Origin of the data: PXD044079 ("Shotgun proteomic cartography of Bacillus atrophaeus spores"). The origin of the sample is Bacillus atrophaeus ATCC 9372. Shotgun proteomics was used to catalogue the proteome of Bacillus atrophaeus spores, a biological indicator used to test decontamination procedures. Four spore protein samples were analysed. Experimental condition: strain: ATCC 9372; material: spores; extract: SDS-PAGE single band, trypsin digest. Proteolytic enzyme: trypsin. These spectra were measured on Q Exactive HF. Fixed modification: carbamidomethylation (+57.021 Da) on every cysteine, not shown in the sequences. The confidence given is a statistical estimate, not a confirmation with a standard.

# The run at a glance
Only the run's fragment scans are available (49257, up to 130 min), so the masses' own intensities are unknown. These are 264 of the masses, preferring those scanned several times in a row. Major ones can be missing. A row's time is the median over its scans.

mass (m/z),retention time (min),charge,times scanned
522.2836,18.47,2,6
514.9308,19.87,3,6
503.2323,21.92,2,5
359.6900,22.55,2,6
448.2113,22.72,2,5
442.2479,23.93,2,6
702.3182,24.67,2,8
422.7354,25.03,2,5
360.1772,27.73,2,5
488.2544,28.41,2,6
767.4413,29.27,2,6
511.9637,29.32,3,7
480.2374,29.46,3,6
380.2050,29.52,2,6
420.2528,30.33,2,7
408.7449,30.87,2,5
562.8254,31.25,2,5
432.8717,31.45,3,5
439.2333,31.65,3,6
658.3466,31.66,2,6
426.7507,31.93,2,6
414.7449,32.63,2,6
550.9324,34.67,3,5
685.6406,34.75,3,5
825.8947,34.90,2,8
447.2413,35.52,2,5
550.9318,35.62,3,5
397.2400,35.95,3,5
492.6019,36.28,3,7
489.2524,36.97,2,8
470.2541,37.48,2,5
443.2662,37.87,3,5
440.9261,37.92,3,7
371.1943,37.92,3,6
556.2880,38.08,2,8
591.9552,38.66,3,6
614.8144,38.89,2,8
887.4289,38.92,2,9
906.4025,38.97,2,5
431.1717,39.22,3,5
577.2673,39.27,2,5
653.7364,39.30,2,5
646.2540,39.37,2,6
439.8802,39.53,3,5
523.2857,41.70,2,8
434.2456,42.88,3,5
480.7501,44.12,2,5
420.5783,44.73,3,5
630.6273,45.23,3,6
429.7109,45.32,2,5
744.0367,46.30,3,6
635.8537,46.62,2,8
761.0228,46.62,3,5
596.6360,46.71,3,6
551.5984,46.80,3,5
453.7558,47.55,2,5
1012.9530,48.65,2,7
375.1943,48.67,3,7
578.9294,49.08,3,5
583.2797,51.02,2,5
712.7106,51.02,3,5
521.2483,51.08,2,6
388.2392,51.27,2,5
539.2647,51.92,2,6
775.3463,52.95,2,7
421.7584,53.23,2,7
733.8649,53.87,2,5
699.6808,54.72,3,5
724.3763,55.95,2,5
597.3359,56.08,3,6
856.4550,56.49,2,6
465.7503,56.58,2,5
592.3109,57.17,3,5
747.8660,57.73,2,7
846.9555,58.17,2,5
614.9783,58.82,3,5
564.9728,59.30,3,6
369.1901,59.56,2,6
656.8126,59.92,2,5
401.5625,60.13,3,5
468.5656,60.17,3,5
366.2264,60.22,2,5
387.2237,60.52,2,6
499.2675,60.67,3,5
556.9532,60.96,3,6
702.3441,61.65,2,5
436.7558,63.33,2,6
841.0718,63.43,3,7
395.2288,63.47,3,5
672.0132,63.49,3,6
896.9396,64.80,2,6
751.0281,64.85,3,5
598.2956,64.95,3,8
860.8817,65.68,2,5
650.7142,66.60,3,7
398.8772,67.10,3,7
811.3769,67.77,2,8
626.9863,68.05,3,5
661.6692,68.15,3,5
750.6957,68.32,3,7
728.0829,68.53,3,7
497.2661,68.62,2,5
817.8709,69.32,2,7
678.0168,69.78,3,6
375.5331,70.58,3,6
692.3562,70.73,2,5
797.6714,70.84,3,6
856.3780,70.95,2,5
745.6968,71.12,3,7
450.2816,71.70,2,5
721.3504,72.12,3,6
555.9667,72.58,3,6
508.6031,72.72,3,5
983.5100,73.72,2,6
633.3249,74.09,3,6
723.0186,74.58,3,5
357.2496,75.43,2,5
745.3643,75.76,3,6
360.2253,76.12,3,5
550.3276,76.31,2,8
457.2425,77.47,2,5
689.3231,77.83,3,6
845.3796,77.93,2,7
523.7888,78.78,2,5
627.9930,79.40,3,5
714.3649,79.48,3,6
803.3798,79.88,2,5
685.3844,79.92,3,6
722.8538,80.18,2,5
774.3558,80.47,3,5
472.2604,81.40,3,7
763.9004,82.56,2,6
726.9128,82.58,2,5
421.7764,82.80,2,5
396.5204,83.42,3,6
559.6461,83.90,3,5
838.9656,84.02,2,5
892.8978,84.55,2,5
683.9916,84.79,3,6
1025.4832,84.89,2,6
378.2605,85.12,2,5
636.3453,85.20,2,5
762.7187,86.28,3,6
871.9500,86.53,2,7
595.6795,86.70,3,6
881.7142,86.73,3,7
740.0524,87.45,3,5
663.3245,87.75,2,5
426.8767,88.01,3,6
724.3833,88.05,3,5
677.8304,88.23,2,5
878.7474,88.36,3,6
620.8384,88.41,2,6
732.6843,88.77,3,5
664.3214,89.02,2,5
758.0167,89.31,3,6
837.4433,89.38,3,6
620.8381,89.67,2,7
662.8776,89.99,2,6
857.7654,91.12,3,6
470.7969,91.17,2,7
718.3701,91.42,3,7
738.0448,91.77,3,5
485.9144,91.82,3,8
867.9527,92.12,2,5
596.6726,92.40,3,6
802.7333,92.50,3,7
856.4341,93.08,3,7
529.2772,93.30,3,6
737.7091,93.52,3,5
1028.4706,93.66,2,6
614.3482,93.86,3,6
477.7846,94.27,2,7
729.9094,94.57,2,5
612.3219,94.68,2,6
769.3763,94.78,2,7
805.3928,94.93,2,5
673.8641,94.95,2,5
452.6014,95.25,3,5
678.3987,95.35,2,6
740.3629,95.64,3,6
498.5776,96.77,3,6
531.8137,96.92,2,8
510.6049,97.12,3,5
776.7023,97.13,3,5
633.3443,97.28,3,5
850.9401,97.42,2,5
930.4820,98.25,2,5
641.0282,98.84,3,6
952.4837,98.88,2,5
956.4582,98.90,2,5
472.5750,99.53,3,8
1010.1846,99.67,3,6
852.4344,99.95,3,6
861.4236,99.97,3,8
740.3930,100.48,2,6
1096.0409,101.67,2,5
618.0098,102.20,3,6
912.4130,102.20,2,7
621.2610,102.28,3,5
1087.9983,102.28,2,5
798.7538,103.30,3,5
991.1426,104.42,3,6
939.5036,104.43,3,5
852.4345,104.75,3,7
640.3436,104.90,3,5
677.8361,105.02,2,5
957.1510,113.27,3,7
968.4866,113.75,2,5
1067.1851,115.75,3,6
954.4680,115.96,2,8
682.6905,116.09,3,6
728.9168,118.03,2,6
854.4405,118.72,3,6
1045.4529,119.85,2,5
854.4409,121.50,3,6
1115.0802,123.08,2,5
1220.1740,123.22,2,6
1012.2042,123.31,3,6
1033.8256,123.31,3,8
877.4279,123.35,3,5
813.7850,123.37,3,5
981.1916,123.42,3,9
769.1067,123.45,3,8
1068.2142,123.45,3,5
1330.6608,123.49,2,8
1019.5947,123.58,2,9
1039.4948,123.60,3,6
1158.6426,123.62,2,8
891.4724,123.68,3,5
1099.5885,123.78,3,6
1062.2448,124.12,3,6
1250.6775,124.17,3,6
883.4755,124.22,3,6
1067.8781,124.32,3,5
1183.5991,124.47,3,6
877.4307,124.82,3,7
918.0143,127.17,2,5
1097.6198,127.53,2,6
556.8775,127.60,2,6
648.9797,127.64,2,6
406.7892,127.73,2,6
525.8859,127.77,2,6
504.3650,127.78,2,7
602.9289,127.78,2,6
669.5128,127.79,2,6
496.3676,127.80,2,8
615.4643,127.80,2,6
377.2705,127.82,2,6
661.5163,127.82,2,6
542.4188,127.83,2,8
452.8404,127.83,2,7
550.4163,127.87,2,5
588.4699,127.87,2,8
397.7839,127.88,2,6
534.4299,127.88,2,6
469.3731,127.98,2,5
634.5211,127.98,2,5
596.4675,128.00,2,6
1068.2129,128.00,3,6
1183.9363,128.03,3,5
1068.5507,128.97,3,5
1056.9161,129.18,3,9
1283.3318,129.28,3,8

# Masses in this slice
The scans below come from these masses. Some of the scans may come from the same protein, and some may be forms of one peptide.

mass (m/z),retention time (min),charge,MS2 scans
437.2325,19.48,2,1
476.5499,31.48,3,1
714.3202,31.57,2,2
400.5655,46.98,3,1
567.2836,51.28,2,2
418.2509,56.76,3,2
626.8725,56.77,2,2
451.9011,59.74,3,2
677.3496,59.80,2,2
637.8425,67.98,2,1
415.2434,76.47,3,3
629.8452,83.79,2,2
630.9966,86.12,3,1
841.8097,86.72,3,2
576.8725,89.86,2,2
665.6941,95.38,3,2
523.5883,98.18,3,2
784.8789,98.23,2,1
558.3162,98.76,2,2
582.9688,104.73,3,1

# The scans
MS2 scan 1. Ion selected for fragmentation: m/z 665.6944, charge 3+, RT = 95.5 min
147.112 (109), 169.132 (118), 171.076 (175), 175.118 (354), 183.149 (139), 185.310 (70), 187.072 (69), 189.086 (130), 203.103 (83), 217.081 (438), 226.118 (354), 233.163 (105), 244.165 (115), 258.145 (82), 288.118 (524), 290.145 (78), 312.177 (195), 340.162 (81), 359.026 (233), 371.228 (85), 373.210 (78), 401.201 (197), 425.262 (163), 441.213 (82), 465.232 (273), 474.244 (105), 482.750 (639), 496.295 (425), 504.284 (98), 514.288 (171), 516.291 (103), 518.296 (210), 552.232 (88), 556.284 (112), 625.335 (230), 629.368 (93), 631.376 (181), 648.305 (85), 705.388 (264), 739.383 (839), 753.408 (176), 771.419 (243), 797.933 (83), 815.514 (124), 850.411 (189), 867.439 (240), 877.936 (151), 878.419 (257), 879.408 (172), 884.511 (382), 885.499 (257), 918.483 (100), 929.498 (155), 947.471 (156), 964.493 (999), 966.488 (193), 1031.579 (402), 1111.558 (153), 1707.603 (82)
Explained peaks:
m/z 175.118: y1
m/z 187.072: internal DA
m/z 189.086: a2
m/z 217.081: b2
m/z 226.118: internal PQ
m/z 258.145: internal KE
m/z 288.118: b3
m/z 312.177: y2
m/z 340.162: internal PQN
m/z 371.228: internal LKE
m/z 401.201: b4
m/z 425.262: y3
m/z 482.750: y8^2
m/z 496.295: y4
m/z 514.288: b5
m/z 516.291: b9^2
m/z 518.296: internal KELF
m/z 556.284: y9^2
m/z 625.335: y5
m/z 739.383: y6
m/z 753.408: b7-18
m/z 771.419: b7
m/z 797.933: y13^2
m/z 850.411: y7-17
m/z 867.439: y7
m/z 884.511: b8
m/z 947.471: y8-17
m/z 964.493: y8
m/z 1031.579: b9
m/z 1111.558: y9
Top candidate: TDALLKELFPQNEALHR
Assignment confidence: near certain, 99%
Also possible: none close
From: Urocanate hydratase (hutU, A0ABM5M2R1)

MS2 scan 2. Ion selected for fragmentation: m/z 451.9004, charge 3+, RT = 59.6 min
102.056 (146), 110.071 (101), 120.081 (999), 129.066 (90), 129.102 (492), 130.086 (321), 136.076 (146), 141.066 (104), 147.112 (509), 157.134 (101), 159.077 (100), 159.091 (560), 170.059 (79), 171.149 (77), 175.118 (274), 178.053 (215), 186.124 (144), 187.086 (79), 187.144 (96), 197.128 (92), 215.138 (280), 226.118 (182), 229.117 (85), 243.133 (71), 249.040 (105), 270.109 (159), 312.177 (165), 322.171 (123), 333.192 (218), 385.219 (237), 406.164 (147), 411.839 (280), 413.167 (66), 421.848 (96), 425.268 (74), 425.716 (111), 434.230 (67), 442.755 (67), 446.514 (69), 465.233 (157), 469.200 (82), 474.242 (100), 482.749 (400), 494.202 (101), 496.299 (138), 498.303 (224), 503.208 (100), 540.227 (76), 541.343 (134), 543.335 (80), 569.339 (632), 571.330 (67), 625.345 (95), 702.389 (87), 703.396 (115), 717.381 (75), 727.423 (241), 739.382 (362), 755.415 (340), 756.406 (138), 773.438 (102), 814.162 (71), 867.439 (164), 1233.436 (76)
Relative to scan 1, this peptide measures about 641.38 Da lighter. Recurring here: that scan's y1, y2, y4, y5, y6, y7 and y8^2. Shifted by that mass: scan 1's b8 to 243.133 (b2 here).
Explained peaks:
m/z 102.056: a1
m/z 110.071: imm. H
m/z 120.081: imm. F
m/z 175.118: y1
m/z 215.138: a2
m/z 243.133: b2
m/z 312.177: y2
m/z 322.171: y8^3
m/z 425.716: y7-17^2
m/z 469.200: internal PQNE
m/z 474.242: y8-17^2
m/z 482.749: y8^2
m/z 496.299: y4
m/z 625.345: y5
m/z 739.382: y6
m/z 867.439: y7
Top candidate: ELFPQNEALHR
Assignment confidence: near certain, 99%
Also possible: none close
From: Urocanate hydratase (hutU, A0ABM5M2R1)

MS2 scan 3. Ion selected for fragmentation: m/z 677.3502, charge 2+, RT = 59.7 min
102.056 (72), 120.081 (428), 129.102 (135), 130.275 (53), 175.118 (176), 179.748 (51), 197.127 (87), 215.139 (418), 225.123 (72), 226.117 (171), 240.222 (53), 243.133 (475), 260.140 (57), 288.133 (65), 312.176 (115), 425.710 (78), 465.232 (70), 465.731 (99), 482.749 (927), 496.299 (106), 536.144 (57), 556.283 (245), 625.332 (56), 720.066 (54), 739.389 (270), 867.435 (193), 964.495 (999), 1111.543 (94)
The same neutral mass as scan 2, at another charge and at about the same time. Recurring here: scan 2's b2, y1, y2, y4, y5, y6, y7 and y8^2.
Explained peaks:
m/z 102.056: a1
m/z 120.081: imm. F
m/z 175.118: y1
m/z 215.139: a2
m/z 225.123: b2-18
m/z 226.117: internal PQ
m/z 243.133: b2
m/z 312.176: y2
m/z 425.710: y7-17^2
m/z 482.749: y8^2
m/z 496.299: y4
m/z 556.283: y9^2
m/z 625.332: y5
m/z 739.389: y6
m/z 867.435: y7
m/z 964.495: y8
m/z 1111.543: y9
Top candidate: ELFPQNEALHR
Assignment confidence: near certain, 99%
Also possible: none close
From: Urocanate hydratase (hutU, A0ABM5M2R1)

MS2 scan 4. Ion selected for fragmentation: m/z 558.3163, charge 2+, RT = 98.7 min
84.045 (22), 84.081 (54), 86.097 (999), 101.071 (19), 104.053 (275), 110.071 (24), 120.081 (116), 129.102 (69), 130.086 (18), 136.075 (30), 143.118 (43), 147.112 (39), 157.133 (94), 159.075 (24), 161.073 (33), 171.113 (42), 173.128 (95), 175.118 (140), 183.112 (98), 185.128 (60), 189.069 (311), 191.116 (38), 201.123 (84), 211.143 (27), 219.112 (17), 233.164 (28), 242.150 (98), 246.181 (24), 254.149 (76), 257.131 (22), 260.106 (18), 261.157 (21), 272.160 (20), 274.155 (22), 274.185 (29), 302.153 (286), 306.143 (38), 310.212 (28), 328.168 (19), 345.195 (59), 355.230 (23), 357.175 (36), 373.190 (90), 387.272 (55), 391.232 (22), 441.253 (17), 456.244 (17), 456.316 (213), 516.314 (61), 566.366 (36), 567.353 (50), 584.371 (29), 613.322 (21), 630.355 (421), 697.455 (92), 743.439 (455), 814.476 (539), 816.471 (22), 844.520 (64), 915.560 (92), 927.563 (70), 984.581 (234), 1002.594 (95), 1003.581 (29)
Explained peaks:
m/z 84.045: imm. E-18
m/z 86.097: imm. L/I
m/z 104.053: imm. M
m/z 143.118: internal GL-28
m/z 157.133: internal LA-28
m/z 161.073: a2
m/z 171.113: internal GL
m/z 175.118: y1
m/z 185.128: internal LA
m/z 189.069: b2
m/z 242.150: internal GLA
m/z 274.155: a3
m/z 274.185: y2
m/z 302.153: b3
m/z 345.195: a4
m/z 357.175: internal INE
m/z 373.190: b4
m/z 387.272: y3
m/z 456.244: internal NELV
m/z 516.314: y4
m/z 630.355: y5
m/z 743.439: y6
m/z 814.476: y7
m/z 927.563: y8
m/z 984.581: y9
Top candidate: MGLAINELVR
Assignment confidence: near certain, 99%
Also possible: none close
From: Urocanate hydratase (hutU, A0ABM5M2R1)
Probable co-eluting peptide: ISAFLQPLVK, charge 2, m/z 558.34; its peaks: y1 147.112, b2 201.123, y2 246.181, b3 272.160, y4 456.316, y5 584.371, y6 697.455, y8 915.560, y9 1002.594

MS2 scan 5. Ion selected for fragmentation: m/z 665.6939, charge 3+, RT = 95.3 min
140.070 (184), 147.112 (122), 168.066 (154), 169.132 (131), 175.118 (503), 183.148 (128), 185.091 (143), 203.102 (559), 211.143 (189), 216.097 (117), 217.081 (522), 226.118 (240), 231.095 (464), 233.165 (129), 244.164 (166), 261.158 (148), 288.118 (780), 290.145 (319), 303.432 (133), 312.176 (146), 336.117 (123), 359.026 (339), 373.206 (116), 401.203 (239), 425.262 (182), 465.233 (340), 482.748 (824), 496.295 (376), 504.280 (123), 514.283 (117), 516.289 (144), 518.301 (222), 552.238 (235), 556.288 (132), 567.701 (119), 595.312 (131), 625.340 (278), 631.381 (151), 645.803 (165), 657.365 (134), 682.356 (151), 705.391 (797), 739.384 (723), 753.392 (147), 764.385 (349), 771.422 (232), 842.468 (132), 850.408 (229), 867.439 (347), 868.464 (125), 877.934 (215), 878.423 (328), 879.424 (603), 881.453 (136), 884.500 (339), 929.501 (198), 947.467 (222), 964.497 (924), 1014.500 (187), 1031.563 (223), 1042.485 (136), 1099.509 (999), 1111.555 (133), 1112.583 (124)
Same precursor as scan 1 and at about the same time. Shared peaks include scan 1's y4, y5, y6, y7, y8, y8^2, y9 and y9^2.
Explained peaks:
m/z 175.118: y1
m/z 217.081: b2
m/z 226.118: internal PQ
m/z 233.165: internal LF-28
m/z 261.158: internal LF
m/z 288.118: b3
m/z 312.176: y2
m/z 373.206: a4
m/z 401.203: b4
m/z 425.262: y3
m/z 482.748: y8^2
m/z 496.295: y4
m/z 514.283: b5
m/z 516.289: b9^2
m/z 556.288: y9^2
m/z 625.340: y5
m/z 739.384: y6
m/z 771.422: b7
m/z 850.408: y7-17
m/z 867.439: y7
m/z 884.500: b8
m/z 947.467: y8-17
m/z 964.497: y8
m/z 1031.563: b9
m/z 1111.555: y9
Top candidate: TDALLKELFPQNEALHR
Assignment confidence: near certain, 99%
Also possible: none close
From: Urocanate hydratase (hutU, A0ABM5M2R1)

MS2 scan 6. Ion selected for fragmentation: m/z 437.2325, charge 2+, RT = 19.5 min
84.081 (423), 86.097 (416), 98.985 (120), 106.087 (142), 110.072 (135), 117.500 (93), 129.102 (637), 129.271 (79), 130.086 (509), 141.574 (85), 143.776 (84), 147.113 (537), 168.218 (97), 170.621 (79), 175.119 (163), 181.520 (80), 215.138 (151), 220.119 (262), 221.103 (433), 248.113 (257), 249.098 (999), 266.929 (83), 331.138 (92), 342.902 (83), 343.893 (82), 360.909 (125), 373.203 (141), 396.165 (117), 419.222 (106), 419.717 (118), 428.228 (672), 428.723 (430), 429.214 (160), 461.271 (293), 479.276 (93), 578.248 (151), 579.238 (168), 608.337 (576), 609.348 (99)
Explained peaks:
m/z 84.081: imm. K-17
m/z 86.097: imm. L/I
m/z 110.072: imm. H
m/z 129.102: y1-18
m/z 130.086: y1-17
m/z 147.113: y1
m/z 248.113: b2-18
m/z 249.098: b2-17
m/z 373.203: y7^2
m/z 396.165: b3-17
m/z 428.228: prec-18^2
m/z 428.723: prec-17^2
m/z 461.271: y5
m/z 608.337: y6
Top candidate: QHFGGSLK
Assignment confidence: very likely, 90%
Also possible: none close
From: Urocanate hydratase (hutU, A0ABM5M2R1)

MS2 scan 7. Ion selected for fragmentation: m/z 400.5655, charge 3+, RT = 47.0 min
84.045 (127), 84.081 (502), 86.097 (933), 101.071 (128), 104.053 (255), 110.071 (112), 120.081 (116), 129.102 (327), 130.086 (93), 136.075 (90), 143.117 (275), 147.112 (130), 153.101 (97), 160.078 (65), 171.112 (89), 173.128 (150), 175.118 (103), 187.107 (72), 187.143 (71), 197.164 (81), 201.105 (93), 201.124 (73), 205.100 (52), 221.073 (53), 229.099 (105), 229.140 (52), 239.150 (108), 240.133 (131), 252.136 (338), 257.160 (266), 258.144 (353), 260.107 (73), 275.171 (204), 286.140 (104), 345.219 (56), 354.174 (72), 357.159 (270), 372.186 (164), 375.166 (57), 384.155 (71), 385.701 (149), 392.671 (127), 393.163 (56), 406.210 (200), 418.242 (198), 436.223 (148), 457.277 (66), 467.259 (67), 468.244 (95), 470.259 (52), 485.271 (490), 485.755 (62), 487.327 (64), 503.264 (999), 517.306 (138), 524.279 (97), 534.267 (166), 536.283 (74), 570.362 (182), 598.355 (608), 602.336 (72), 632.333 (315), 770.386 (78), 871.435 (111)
Explained peaks:
m/z 84.045: imm. Q-17
m/z 84.081: imm. K-17
m/z 86.097: imm. L/I
m/z 101.071: imm. Q
m/z 104.053: imm. M
m/z 120.081: b2-18^2
m/z 129.102: y1-18
m/z 130.086: y1-17
m/z 147.112: y1
m/z 201.105: internal PM-28
m/z 229.099: internal PM
m/z 239.150: b2-18
m/z 240.133: b2-17
m/z 252.136: y4^2
m/z 257.160: b2
m/z 258.144: y2-17
m/z 260.107: internal MQ
m/z 275.171: y2
m/z 354.174: b3-18
m/z 357.159: internal PMQ
m/z 372.186: b3
m/z 406.210: y3
m/z 457.277: a4
m/z 467.259: b4-18
m/z 468.244: b4-17
m/z 470.259: internal QDII
m/z 485.271: b4
m/z 503.264: y4
m/z 570.362: a5
m/z 598.355: b5
m/z 602.336: y5
Top candidate: KQDIIVPMQK
Assignment confidence: near certain, 99%
Also possible: none close
From: Urocanate hydratase (hutU, A0ABM5M2R1)

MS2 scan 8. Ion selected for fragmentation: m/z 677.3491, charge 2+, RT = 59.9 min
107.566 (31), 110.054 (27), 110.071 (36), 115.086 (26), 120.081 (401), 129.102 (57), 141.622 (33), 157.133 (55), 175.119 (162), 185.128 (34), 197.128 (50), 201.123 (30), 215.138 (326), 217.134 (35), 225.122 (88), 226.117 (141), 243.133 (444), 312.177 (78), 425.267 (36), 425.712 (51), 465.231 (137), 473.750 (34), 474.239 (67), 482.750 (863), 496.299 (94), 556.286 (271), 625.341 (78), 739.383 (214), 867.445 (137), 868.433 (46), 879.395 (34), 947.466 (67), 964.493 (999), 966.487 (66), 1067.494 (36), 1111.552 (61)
The same precursor as scan 3 and at about the same time. Shared peaks include scan 3's y4, y5, y6, y7, y8, y8^2, y9 and y9^2.
Explained peaks:
m/z 110.071: imm. H
m/z 120.081: imm. F
m/z 157.133: internal AL-28
m/z 175.119: y1
m/z 185.128: internal AL
m/z 215.138: a2
m/z 225.122: b2-18
m/z 226.117: internal PQ
m/z 243.133: b2
m/z 312.177: y2
m/z 425.712: y7-17^2
m/z 473.750: y8-18^2
m/z 474.239: y8-17^2
m/z 482.750: y8^2
m/z 496.299: y4
m/z 556.286: y9^2
m/z 625.341: y5
m/z 739.383: y6
m/z 867.445: y7
m/z 947.466: y8-17
m/z 964.493: y8
m/z 1111.552: y9
Top candidate: ELFPQNEALHR
Assignment confidence: near certain, 99%
Also possible: none close
From: Urocanate hydratase (hutU, A0ABM5M2R1)

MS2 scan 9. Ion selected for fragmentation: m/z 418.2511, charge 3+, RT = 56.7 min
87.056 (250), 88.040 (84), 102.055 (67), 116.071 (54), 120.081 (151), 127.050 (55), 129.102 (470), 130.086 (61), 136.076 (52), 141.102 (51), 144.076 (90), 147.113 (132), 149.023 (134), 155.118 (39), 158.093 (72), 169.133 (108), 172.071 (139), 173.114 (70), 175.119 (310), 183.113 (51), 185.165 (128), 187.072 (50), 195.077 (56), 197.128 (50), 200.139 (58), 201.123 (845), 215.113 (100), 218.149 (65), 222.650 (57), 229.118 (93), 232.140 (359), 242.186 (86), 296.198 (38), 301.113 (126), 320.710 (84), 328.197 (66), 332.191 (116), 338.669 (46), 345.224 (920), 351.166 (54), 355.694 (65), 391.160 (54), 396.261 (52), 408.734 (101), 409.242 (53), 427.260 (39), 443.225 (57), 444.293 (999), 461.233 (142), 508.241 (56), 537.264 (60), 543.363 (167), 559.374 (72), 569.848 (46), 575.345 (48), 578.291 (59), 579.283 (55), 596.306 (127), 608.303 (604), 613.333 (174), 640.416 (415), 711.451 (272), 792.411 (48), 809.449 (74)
Explained peaks:
m/z 87.056: a1
m/z 102.055: imm. E
m/z 144.076: a2
m/z 158.093: y1-17
m/z 169.133: internal PV-28
m/z 172.071: b2
m/z 173.114: y3^2
m/z 175.119: y1
m/z 187.072: internal GE
m/z 197.128: internal PV
m/z 200.139: internal KA
m/z 215.113: y2-17
m/z 222.650: y4^2
m/z 232.140: y2
m/z 242.186: internal LK
m/z 296.198: internal PVV
m/z 301.113: b3
m/z 320.710: y6^2
m/z 328.197: y3-17
m/z 345.224: y3
m/z 355.694: b7^2
m/z 396.261: internal KAPV
m/z 427.260: y4-17
m/z 444.293: y4
m/z 543.363: y5
m/z 569.848: y11^2
m/z 596.306: b6-17
m/z 613.333: b6
m/z 640.416: y6
m/z 711.451: y7
m/z 809.449: b8
Top candidate: NGELKAPVVIGR
Assignment confidence: near certain, 99%
Also possible: none close
From: Urocanate hydratase (hutU, A0ABM5M2R1)

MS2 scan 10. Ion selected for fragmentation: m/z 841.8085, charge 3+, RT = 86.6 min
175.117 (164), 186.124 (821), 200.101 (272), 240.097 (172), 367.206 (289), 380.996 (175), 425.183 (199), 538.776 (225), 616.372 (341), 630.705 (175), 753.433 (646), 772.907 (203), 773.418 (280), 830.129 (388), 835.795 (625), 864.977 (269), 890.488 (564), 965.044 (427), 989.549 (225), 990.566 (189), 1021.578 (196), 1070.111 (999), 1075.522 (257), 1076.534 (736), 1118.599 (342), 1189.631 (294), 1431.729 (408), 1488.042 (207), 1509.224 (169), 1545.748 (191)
Explained peaks:
m/z 175.117: y1
m/z 186.124: internal GK
m/z 200.101: b2
m/z 240.097: b3-17
m/z 367.206: b4-18
m/z 616.372: y5
m/z 753.433: y6
m/z 772.907: y14^2
m/z 835.795: prec-18^3
m/z 864.977: y16^2
m/z 890.488: y7
m/z 965.044: y18^2
m/z 989.549: y8
m/z 1021.578: y19^2
m/z 1070.111: y20^2
m/z 1118.599: y9
m/z 1189.631: y10
m/z 1431.729: y13
Top candidate: QAGKPLSIALLGNAAEVHHTLLNR
Assignment confidence: near certain, 99%
Also possible: none close
From: Urocanate hydratase (hutU, A0ABM5M2R1)

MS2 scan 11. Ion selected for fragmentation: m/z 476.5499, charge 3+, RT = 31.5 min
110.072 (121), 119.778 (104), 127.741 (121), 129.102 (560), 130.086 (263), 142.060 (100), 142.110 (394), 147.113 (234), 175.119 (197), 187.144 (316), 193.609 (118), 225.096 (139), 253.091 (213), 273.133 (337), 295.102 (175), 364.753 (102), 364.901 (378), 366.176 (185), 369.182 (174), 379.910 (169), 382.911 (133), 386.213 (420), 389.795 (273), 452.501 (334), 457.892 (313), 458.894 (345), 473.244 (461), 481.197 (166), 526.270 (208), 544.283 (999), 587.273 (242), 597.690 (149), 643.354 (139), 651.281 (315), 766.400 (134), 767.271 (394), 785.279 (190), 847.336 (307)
Explained peaks:
m/z 110.072: imm. H
m/z 175.119: y1
m/z 193.609: y3^2
m/z 225.096: a2
m/z 253.091: b2
m/z 366.176: b3
m/z 369.182: y3-17
m/z 386.213: y3
m/z 473.244: y4
m/z 481.197: b4
m/z 526.270: y5-18
m/z 544.283: y5
m/z 643.354: y6
m/z 767.271: b7-18
m/z 785.279: b7
Top candidate: DHLDCGSVASPNR
Assignment confidence: near certain, 99%
Also possible: none close
From: Urocanate hydratase (hutU, A0ABM5M2R1)

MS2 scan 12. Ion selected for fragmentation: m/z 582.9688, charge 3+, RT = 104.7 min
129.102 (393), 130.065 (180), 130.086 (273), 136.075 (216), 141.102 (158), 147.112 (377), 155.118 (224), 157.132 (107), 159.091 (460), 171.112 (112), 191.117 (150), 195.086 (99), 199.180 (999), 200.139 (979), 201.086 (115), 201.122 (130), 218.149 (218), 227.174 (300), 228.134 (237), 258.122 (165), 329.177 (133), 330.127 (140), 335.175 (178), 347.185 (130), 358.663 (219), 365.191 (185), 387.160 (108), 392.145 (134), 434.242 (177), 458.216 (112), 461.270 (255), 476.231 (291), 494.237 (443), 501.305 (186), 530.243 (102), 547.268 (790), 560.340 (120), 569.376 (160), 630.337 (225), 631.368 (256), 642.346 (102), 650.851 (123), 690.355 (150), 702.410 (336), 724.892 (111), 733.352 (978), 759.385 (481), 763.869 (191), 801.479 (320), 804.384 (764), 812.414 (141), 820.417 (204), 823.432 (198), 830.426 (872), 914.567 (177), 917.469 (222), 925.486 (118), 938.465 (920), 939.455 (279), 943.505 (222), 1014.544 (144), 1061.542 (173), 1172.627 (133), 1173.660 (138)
Explained peaks:
m/z 129.102: y1-18
m/z 130.086: y1-17
m/z 147.112: y1
m/z 159.091: imm. W
m/z 200.139: y2-18
m/z 201.086: internal EA
m/z 201.122: y2-17
m/z 218.149: y2
m/z 258.122: internal AW
m/z 329.177: y3-18
m/z 330.127: internal EEA
m/z 358.663: y6-17^2
m/z 458.216: y4-18
m/z 476.231: y4
m/z 501.305: b5
m/z 530.243: y5-17
m/z 547.268: y5
m/z 630.337: b6
m/z 733.352: y6
m/z 759.385: b7
m/z 804.384: y7
m/z 812.414: b8-18
m/z 830.426: b8
m/z 917.469: y8
m/z 925.486: b9-18
m/z 943.505: b9
m/z 1014.544: b10
Top candidate: KTASIEEALAWAEEAK
Assignment confidence: near certain, 99%
Also possible: none close
From: Urocanate hydratase (hutU, A0ABM5M2R1)
Probable co-eluting peptide: LIAFQEEIVAAVGKEK, charge 3, m/z 582.33; its peaks: b2 227.174, y4 461.270, y5 560.340, y7 702.410, y8 801.479, y9 914.567

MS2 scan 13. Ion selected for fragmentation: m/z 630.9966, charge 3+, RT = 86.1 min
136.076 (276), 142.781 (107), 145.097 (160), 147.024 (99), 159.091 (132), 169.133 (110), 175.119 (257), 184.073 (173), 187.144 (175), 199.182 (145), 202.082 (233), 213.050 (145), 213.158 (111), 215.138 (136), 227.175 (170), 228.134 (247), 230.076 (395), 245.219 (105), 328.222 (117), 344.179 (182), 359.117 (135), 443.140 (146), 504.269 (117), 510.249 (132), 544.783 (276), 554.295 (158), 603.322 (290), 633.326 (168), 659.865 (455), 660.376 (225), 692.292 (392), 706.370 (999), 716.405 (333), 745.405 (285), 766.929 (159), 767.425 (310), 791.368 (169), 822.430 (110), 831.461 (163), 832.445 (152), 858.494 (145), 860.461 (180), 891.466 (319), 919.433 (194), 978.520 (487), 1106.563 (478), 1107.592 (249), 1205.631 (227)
Explained peaks:
m/z 175.119: y1
m/z 187.144: internal TL-28
m/z 202.082: a2
m/z 213.050: b2-17
m/z 213.158: internal LV
m/z 215.138: internal TL
m/z 227.175: internal LL
m/z 228.134: internal VQ
m/z 230.076: b2
m/z 328.222: internal TLL
m/z 344.179: internal ETL
m/z 359.117: b3
m/z 443.140: b4-17
m/z 510.249: y4
m/z 544.783: y10-18^2
m/z 603.322: y11^2
m/z 633.326: b12-17^2
m/z 659.865: y12^2
m/z 706.370: y6
m/z 716.405: y13^2
m/z 766.929: y14^2
m/z 831.461: y15^2
m/z 978.520: y9
m/z 1106.563: y10
m/z 1205.631: y11
Top candidate: NDETLLVQSGKPVGMFR
Assignment confidence: near certain, 99%
Also possible: none close
From: Urocanate hydratase (hutU, A0ABM5M2R1)

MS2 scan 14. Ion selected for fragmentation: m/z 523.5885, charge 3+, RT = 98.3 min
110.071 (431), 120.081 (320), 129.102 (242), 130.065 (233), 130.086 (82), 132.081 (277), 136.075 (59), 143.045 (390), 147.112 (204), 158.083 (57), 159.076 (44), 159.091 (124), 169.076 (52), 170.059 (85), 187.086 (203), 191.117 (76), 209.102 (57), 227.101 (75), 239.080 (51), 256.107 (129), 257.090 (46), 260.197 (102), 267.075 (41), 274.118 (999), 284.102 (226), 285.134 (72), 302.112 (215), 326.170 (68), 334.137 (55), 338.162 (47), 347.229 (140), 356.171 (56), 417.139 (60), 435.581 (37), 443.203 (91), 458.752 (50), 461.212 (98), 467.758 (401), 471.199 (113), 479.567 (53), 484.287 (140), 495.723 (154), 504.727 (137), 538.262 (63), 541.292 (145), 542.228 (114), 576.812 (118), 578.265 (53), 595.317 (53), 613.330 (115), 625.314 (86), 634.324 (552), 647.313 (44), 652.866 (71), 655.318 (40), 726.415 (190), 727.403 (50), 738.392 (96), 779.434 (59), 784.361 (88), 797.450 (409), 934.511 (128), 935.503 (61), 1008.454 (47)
Explained peaks:
m/z 110.071: imm. H
m/z 120.081: imm. F
m/z 129.102: y1-18
m/z 130.086: y1-17
m/z 147.112: y1
m/z 159.091: imm. W
m/z 209.102: internal HA
m/z 260.197: y2
m/z 274.118: a2
m/z 284.102: b2-18
m/z 285.134: internal FH
m/z 302.112: b2
m/z 334.137: internal DAF
m/z 347.229: y3
m/z 356.171: internal AFH
m/z 417.139: b3
m/z 458.752: y8-18^2
m/z 467.758: y8^2
m/z 471.199: internal DAFH
m/z 484.287: y4
m/z 541.292: y9^2
m/z 576.812: y10^2
m/z 595.317: y5-18
m/z 613.330: y5
m/z 625.314: y11-18^2
m/z 634.324: y11^2
m/z 726.415: y6
m/z 779.434: y7-18
m/z 797.450: y7
m/z 934.511: y8
Top candidate: DWDAFHAIEHSLK
Assignment confidence: near certain, 99%
Also possible: none close
From: Urocanate hydratase (hutU, A0ABM5M2R1)

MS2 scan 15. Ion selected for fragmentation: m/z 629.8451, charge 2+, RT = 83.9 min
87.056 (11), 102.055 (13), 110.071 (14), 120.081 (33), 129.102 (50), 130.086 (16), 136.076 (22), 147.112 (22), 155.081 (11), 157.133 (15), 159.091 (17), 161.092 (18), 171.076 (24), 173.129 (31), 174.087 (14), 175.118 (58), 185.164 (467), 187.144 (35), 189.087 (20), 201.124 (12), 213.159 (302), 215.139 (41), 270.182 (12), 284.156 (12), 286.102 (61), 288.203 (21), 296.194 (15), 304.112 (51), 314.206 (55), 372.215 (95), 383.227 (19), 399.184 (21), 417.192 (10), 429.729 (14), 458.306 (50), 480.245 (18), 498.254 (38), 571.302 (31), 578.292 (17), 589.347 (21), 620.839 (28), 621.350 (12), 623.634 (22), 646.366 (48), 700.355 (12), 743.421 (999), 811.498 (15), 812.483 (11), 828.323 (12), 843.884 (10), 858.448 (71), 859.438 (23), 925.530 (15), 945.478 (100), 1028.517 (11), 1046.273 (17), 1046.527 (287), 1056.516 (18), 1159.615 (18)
Explained peaks:
m/z 155.081: internal PG
m/z 161.092: internal TS-28
m/z 171.076: internal TS-18
m/z 175.118: y1
m/z 185.164: a2
m/z 187.144: internal LT-28
m/z 189.087: internal TS
m/z 213.159: b2
m/z 215.139: internal LT
m/z 286.102: internal TSD-18
m/z 288.203: y2
m/z 296.194: b3-18
m/z 304.112: internal TSD
m/z 314.206: b3
m/z 372.215: y7^2
m/z 383.227: b4-18
m/z 429.729: y8^2
m/z 458.306: y4
m/z 498.254: b5-18
m/z 571.302: y11-18^2
m/z 589.347: y5
m/z 620.839: prec-18^2
m/z 646.366: y6
m/z 743.421: y7
m/z 858.448: y8
m/z 945.478: y9
m/z 1028.517: y10-18
m/z 1046.527: y10
m/z 1159.615: y11
Top candidate: VLTSDPGMGIIR
Assignment confidence: near certain, 99%
Also possible: none close
From: Urocanate hydratase (hutU, A0ABM5M2R1)

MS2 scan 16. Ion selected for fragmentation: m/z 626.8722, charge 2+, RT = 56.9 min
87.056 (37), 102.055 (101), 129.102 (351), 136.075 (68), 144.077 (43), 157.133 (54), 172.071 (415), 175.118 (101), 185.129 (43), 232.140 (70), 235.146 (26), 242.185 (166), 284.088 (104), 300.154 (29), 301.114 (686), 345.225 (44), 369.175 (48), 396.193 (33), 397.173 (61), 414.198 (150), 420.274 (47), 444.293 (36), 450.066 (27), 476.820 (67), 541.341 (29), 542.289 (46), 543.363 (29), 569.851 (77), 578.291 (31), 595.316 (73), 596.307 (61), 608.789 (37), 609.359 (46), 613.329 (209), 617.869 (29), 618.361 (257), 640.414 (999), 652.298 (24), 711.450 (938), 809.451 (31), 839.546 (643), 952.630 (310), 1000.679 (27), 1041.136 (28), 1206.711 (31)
Same neutral mass as scan 9, in a different charge state and at about the same time. Shared peaks include that scan's y1, y2, y3, y4, y5, y6, y7 and y11^2.
Explained peaks:
m/z 87.056: a1
m/z 102.055: imm. E
m/z 144.077: a2
m/z 172.071: b2
m/z 175.118: y1
m/z 232.140: y2
m/z 242.185: internal LK
m/z 284.088: b3-17
m/z 300.154: internal GEL
m/z 301.114: b3
m/z 345.225: y3
m/z 397.173: b4-17
m/z 414.198: b4
m/z 420.274: y8^2
m/z 444.293: y4
m/z 476.820: y9^2
m/z 541.341: y10^2
m/z 542.289: b5
m/z 543.363: y5
m/z 569.851: y11^2
m/z 595.316: b6-18
m/z 596.307: b6-17
m/z 613.329: b6
m/z 617.869: prec-18^2
m/z 618.361: prec-17^2
m/z 640.414: y6
m/z 711.450: y7
m/z 809.451: b8
m/z 839.546: y8
m/z 952.630: y9
Top candidate: NGELKAPVVIGR
Assignment confidence: near certain, 99%
Also possible: none close
From: Urocanate hydratase (hutU, A0ABM5M2R1)

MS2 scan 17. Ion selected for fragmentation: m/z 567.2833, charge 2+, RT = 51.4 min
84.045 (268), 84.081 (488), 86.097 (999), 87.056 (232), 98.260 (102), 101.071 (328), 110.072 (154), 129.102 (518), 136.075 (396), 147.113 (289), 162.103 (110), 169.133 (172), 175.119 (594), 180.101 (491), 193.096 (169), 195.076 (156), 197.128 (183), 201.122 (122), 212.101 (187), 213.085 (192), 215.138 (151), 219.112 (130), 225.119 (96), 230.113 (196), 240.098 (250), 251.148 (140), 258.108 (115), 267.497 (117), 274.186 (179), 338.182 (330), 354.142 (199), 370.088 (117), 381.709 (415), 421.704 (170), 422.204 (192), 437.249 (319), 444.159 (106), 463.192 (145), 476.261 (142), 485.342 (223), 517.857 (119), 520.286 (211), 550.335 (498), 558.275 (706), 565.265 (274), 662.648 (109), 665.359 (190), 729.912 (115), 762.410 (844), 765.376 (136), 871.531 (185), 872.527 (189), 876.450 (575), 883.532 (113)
Explained peaks:
m/z 84.045: imm. E-18
m/z 86.097: imm. L/I
m/z 87.056: imm. N
m/z 101.071: a1
m/z 136.075: imm. Y
m/z 175.119: y1
m/z 212.101: internal NP
m/z 213.085: internal PD
m/z 230.113: a2
m/z 240.098: b2-18
m/z 258.108: b2
m/z 274.186: y2
m/z 354.142: b3-18
m/z 381.709: y6^2
m/z 437.249: y3
m/z 550.335: y4
m/z 558.275: prec-18^2
m/z 665.359: y5
m/z 762.410: y6
m/z 876.450: y7
Top candidate: QENPDLYVR
Assignment confidence: near certain, 99%
Also possible: none close
From: Urocanate hydratase (hutU, A0ABM5M2R1)

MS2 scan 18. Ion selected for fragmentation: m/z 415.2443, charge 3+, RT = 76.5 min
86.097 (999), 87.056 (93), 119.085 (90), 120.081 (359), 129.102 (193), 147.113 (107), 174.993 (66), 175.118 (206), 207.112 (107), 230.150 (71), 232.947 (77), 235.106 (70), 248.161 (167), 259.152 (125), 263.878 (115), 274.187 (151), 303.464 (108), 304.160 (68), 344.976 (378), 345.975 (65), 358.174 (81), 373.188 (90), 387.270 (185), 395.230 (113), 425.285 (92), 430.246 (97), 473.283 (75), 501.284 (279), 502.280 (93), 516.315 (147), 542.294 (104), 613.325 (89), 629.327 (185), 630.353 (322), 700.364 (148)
Relative to scan 4, the neutral mass is about 128.09 Da heavier. Shared peaks include scan 4's y1, y2, y3, y4 and y5. Moved by the same mass: that scan's b3 to 430.246 (b4 here), b4 to 501.284 (b5 here).
Explained peaks:
m/z 86.097: imm. L/I
m/z 87.056: imm. N
m/z 175.118: y1
m/z 207.112: b4-17^2
m/z 274.187: y2
m/z 373.188: internal MGLA
m/z 387.270: y3
m/z 430.246: b4
m/z 501.284: b5
m/z 516.315: y4
m/z 613.325: y5-17
m/z 630.353: y5
Top candidate: KMGLAINELVR
Assignment confidence: near certain, 99%
Also possible: none close
From: Urocanate hydratase (hutU, A0ABM5M2R1)
Probable co-eluting peptide: TKDSIASFFTK, charge 3, m/z 415.56; its peaks: y1 147.113, b2 230.150, y2 248.161, y3 395.230, y4 542.294, y5 629.327, y6 700.364

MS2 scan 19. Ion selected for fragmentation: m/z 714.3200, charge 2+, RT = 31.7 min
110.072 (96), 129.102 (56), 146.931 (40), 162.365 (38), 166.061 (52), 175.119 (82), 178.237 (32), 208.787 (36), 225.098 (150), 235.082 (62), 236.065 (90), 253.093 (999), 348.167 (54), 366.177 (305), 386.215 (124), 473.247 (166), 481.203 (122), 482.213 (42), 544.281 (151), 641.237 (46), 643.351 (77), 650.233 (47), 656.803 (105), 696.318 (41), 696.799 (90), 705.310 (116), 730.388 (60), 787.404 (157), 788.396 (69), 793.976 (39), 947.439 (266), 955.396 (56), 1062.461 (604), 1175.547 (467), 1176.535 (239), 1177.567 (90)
The same neutral mass as scan 11, at another charge and at about the same time. Recurring here: scan 11's b2, b3, b4, y1, y3, y4, y5 and y6.
Explained peaks:
m/z 110.072: imm. H
m/z 175.119: y1
m/z 225.098: a2
m/z 235.082: b2-18
m/z 253.093: b2
m/z 348.167: b3-18
m/z 366.177: b3
m/z 386.215: y3
m/z 473.247: y4
m/z 481.203: b4
m/z 544.281: y5
m/z 641.237: b5
m/z 643.351: y6
m/z 656.803: y12^2
m/z 705.310: prec-18^2
m/z 730.388: y7
m/z 787.404: y8
m/z 947.439: y9
m/z 955.396: b9
m/z 1062.461: y10
m/z 1175.547: y11
Top candidate: DHLDCGSVASPNR
Assignment confidence: near certain, 99%
Also possible: none close
From: Urocanate hydratase (hutU, A0ABM5M2R1)

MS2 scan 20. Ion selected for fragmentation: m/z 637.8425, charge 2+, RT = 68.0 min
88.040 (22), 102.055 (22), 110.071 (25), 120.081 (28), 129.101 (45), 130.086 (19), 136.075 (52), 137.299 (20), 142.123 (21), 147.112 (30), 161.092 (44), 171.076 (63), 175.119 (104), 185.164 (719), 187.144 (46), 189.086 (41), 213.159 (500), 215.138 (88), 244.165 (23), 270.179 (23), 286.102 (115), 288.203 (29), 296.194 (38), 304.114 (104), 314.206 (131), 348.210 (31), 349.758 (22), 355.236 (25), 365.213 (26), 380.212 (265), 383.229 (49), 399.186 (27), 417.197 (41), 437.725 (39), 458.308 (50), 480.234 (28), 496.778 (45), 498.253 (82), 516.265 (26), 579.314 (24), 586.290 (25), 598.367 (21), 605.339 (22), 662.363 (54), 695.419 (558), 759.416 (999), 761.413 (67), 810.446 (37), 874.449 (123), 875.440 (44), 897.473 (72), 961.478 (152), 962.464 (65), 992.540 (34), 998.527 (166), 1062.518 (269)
Against scan 15, this peptide measures about 15.99 Da heavier. Recurring here: that scan's b2, b3, y1, y2 and y4. Shifted by that mass, divided by the ion's charge: that scan's y5 to 605.339, y6 to 662.363, y7 to 759.416, y7^2 to 380.212, y8 to 874.449.
Explained peaks:
m/z 88.040: imm. D
m/z 161.092: internal TS-28
m/z 171.076: internal TS-18
m/z 175.119: y1
m/z 185.164: a2
m/z 187.144: internal LT-28
m/z 189.086: internal TS
m/z 213.159: b2
m/z 215.138: internal LT
m/z 286.102: internal TSD-18
m/z 288.203: y2
m/z 296.194: b3-18
m/z 304.114: internal TSD
m/z 314.206: b3
m/z 348.210: y7-64^2
m/z 380.212: y7^2
m/z 383.229: b4-18
m/z 417.197: internal LTSD
m/z 437.725: y8^2
m/z 458.308: y4
m/z 498.253: b5-18
m/z 516.265: b5
m/z 598.367: y6-64
m/z 605.339: y5
m/z 662.363: y6
m/z 695.419: y7-64
m/z 759.416: y7
m/z 810.446: y8-64
m/z 874.449: y8
m/z 897.473: y9-64
m/z 961.478: y9
m/z 998.527: y10-64
m/z 1062.518: y10
Top candidate: VLTSDPGM(ox)GIIR
Assignment confidence: near certain, 99%
Also possible: none close
From: Urocanate hydratase (hutU, A0ABM5M2R1)

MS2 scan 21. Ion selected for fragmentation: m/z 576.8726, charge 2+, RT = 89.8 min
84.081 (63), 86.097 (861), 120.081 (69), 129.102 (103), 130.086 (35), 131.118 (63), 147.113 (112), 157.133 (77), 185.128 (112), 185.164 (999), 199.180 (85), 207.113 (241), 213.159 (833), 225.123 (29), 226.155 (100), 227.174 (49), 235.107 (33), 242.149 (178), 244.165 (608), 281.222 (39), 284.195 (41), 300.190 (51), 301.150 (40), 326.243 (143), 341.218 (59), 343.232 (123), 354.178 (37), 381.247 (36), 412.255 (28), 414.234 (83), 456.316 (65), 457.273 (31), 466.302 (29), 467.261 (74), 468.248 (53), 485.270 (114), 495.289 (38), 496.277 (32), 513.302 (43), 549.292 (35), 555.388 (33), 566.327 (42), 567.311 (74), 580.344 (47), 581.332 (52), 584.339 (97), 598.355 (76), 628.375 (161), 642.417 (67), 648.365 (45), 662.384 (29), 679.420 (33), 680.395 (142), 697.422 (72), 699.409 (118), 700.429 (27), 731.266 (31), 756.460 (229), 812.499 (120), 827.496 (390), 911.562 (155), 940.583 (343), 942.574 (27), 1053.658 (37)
Explained peaks:
m/z 84.081: imm. K-17
m/z 86.097: imm. L/I
m/z 129.102: y1-18
m/z 130.086: y1-17
m/z 147.113: y1
m/z 157.133: internal LA-28
m/z 185.128: internal LA
m/z 185.164: a2
m/z 199.180: internal LL-28
m/z 213.159: b2
m/z 226.155: y2-18
m/z 227.174: internal LL
m/z 244.165: y2
m/z 300.190: internal SVL
m/z 301.150: internal NSV
m/z 326.243: b3
m/z 343.232: y3
m/z 412.255: internal LLAN
m/z 414.234: internal NSVL
m/z 456.316: y4
m/z 555.388: y5
m/z 580.344: b6-18
m/z 581.332: b6-17
m/z 598.355: b6
m/z 642.417: y6
m/z 680.395: b7-17
m/z 697.422: b7
m/z 756.460: y7
m/z 827.496: y8
m/z 940.583: y9
m/z 1053.658: y10
Top candidate: VLLANSVLVPK
Assignment confidence: near certain, 99%
Also possible: none close
From: Urocanate hydratase (hutU, A0ABM5M2R1)

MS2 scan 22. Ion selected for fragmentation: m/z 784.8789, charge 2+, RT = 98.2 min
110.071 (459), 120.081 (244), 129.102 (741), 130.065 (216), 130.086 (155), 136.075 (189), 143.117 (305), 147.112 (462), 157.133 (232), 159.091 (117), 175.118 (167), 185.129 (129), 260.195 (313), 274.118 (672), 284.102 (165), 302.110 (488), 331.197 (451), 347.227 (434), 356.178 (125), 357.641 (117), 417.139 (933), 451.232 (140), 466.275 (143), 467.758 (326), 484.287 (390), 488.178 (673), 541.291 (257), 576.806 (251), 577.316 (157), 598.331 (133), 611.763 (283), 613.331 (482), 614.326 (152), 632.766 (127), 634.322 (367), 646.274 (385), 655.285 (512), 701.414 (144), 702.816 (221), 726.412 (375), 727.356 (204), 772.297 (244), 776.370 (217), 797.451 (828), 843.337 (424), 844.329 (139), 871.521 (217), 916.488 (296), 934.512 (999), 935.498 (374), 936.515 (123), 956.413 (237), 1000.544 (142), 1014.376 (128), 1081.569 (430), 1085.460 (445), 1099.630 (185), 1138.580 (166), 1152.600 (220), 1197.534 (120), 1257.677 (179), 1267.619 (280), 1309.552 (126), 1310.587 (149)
The same neutral mass as scan 14, at another charge and at about the same time. The peaks in common include scan 14's y5, y6, y7, y8, y8^2, y9^2, y10^2 and y11^2.
Explained peaks:
m/z 110.071: imm. H
m/z 120.081: imm. F
m/z 129.102: y1-18
m/z 130.086: y1-17
m/z 147.112: y1
m/z 157.133: internal AI-28
m/z 159.091: imm. W
m/z 185.129: internal AI
m/z 260.195: y2
m/z 274.118: a2
m/z 284.102: b2-18
m/z 302.110: b2
m/z 347.227: y3
m/z 417.139: b3
m/z 466.275: y4-18
m/z 467.758: y8^2
m/z 484.287: y4
m/z 488.178: b4
m/z 541.291: y9^2
m/z 576.806: y10^2
m/z 611.763: b10^2
m/z 613.331: y5
m/z 634.322: y11^2
m/z 646.274: b11-18^2
m/z 655.285: b11^2
m/z 702.816: b12-18^2
m/z 726.412: y6
m/z 727.356: y12^2
m/z 772.297: b6
m/z 776.370: prec-17^2
m/z 797.451: y7
m/z 843.337: b7
m/z 916.488: y8-18
m/z 934.512: y8
m/z 956.413: b8
m/z 1081.569: y9
m/z 1085.460: b9
m/z 1152.600: y10
m/z 1267.619: y11
m/z 1309.552: b11
Top candidate: DWDAFHAIEHSLK
Assignment confidence: near certain, 99%
Also possible: none close
From: Urocanate hydratase (hutU, A0ABM5M2R1)

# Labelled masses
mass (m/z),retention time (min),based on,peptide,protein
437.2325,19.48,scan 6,QHFGGSLK,hutU
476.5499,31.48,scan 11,DHLDCGSVASPNR,hutU
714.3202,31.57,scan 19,DHLDCGSVASPNR,hutU
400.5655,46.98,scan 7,KQDIIVPMQK,hutU
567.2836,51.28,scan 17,QENPDLYVR,hutU
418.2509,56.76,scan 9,NGELKAPVVIGR,hutU
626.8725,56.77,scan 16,NGELKAPVVIGR,hutU
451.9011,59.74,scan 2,ELFPQNEALHR,hutU
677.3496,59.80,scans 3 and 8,ELFPQNEALHR,hutU
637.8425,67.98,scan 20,VLTSDPGM(ox)GIIR,hutU
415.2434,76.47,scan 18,KMGLAINELVR,hutU
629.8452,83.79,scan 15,VLTSDPGMGIIR,hutU
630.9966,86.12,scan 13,NDETLLVQSGKPVGMFR,hutU
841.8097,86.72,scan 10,QAGKPLSIALLGNAAEVHHTLLNR,hutU
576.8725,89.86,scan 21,VLLANSVLVPK,hutU
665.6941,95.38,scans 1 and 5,TDALLKELFPQNEALHR,hutU
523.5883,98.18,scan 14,DWDAFHAIEHSLK,hutU
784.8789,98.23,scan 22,DWDAFHAIEHSLK,hutU
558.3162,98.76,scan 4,MGLAINELVR,hutU
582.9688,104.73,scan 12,KTASIEEALAWAEEAK,hutU

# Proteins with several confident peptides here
- Scans 1, 2, 3, 4, 5, 6, 7, 8, 9, 10, 11, 12, 13, 14, 15, 16, 17, 18, 19, 20, 21 and 22: 15 peptides of Urocanate hydratase (hutU, A0ABM5M2R1). These scans cover residues 57-69, 73-89, 97-107, 155-162, 211-250, 285-293, 372-388, 416-451, 517-528 and 543-552 of its 552 residues.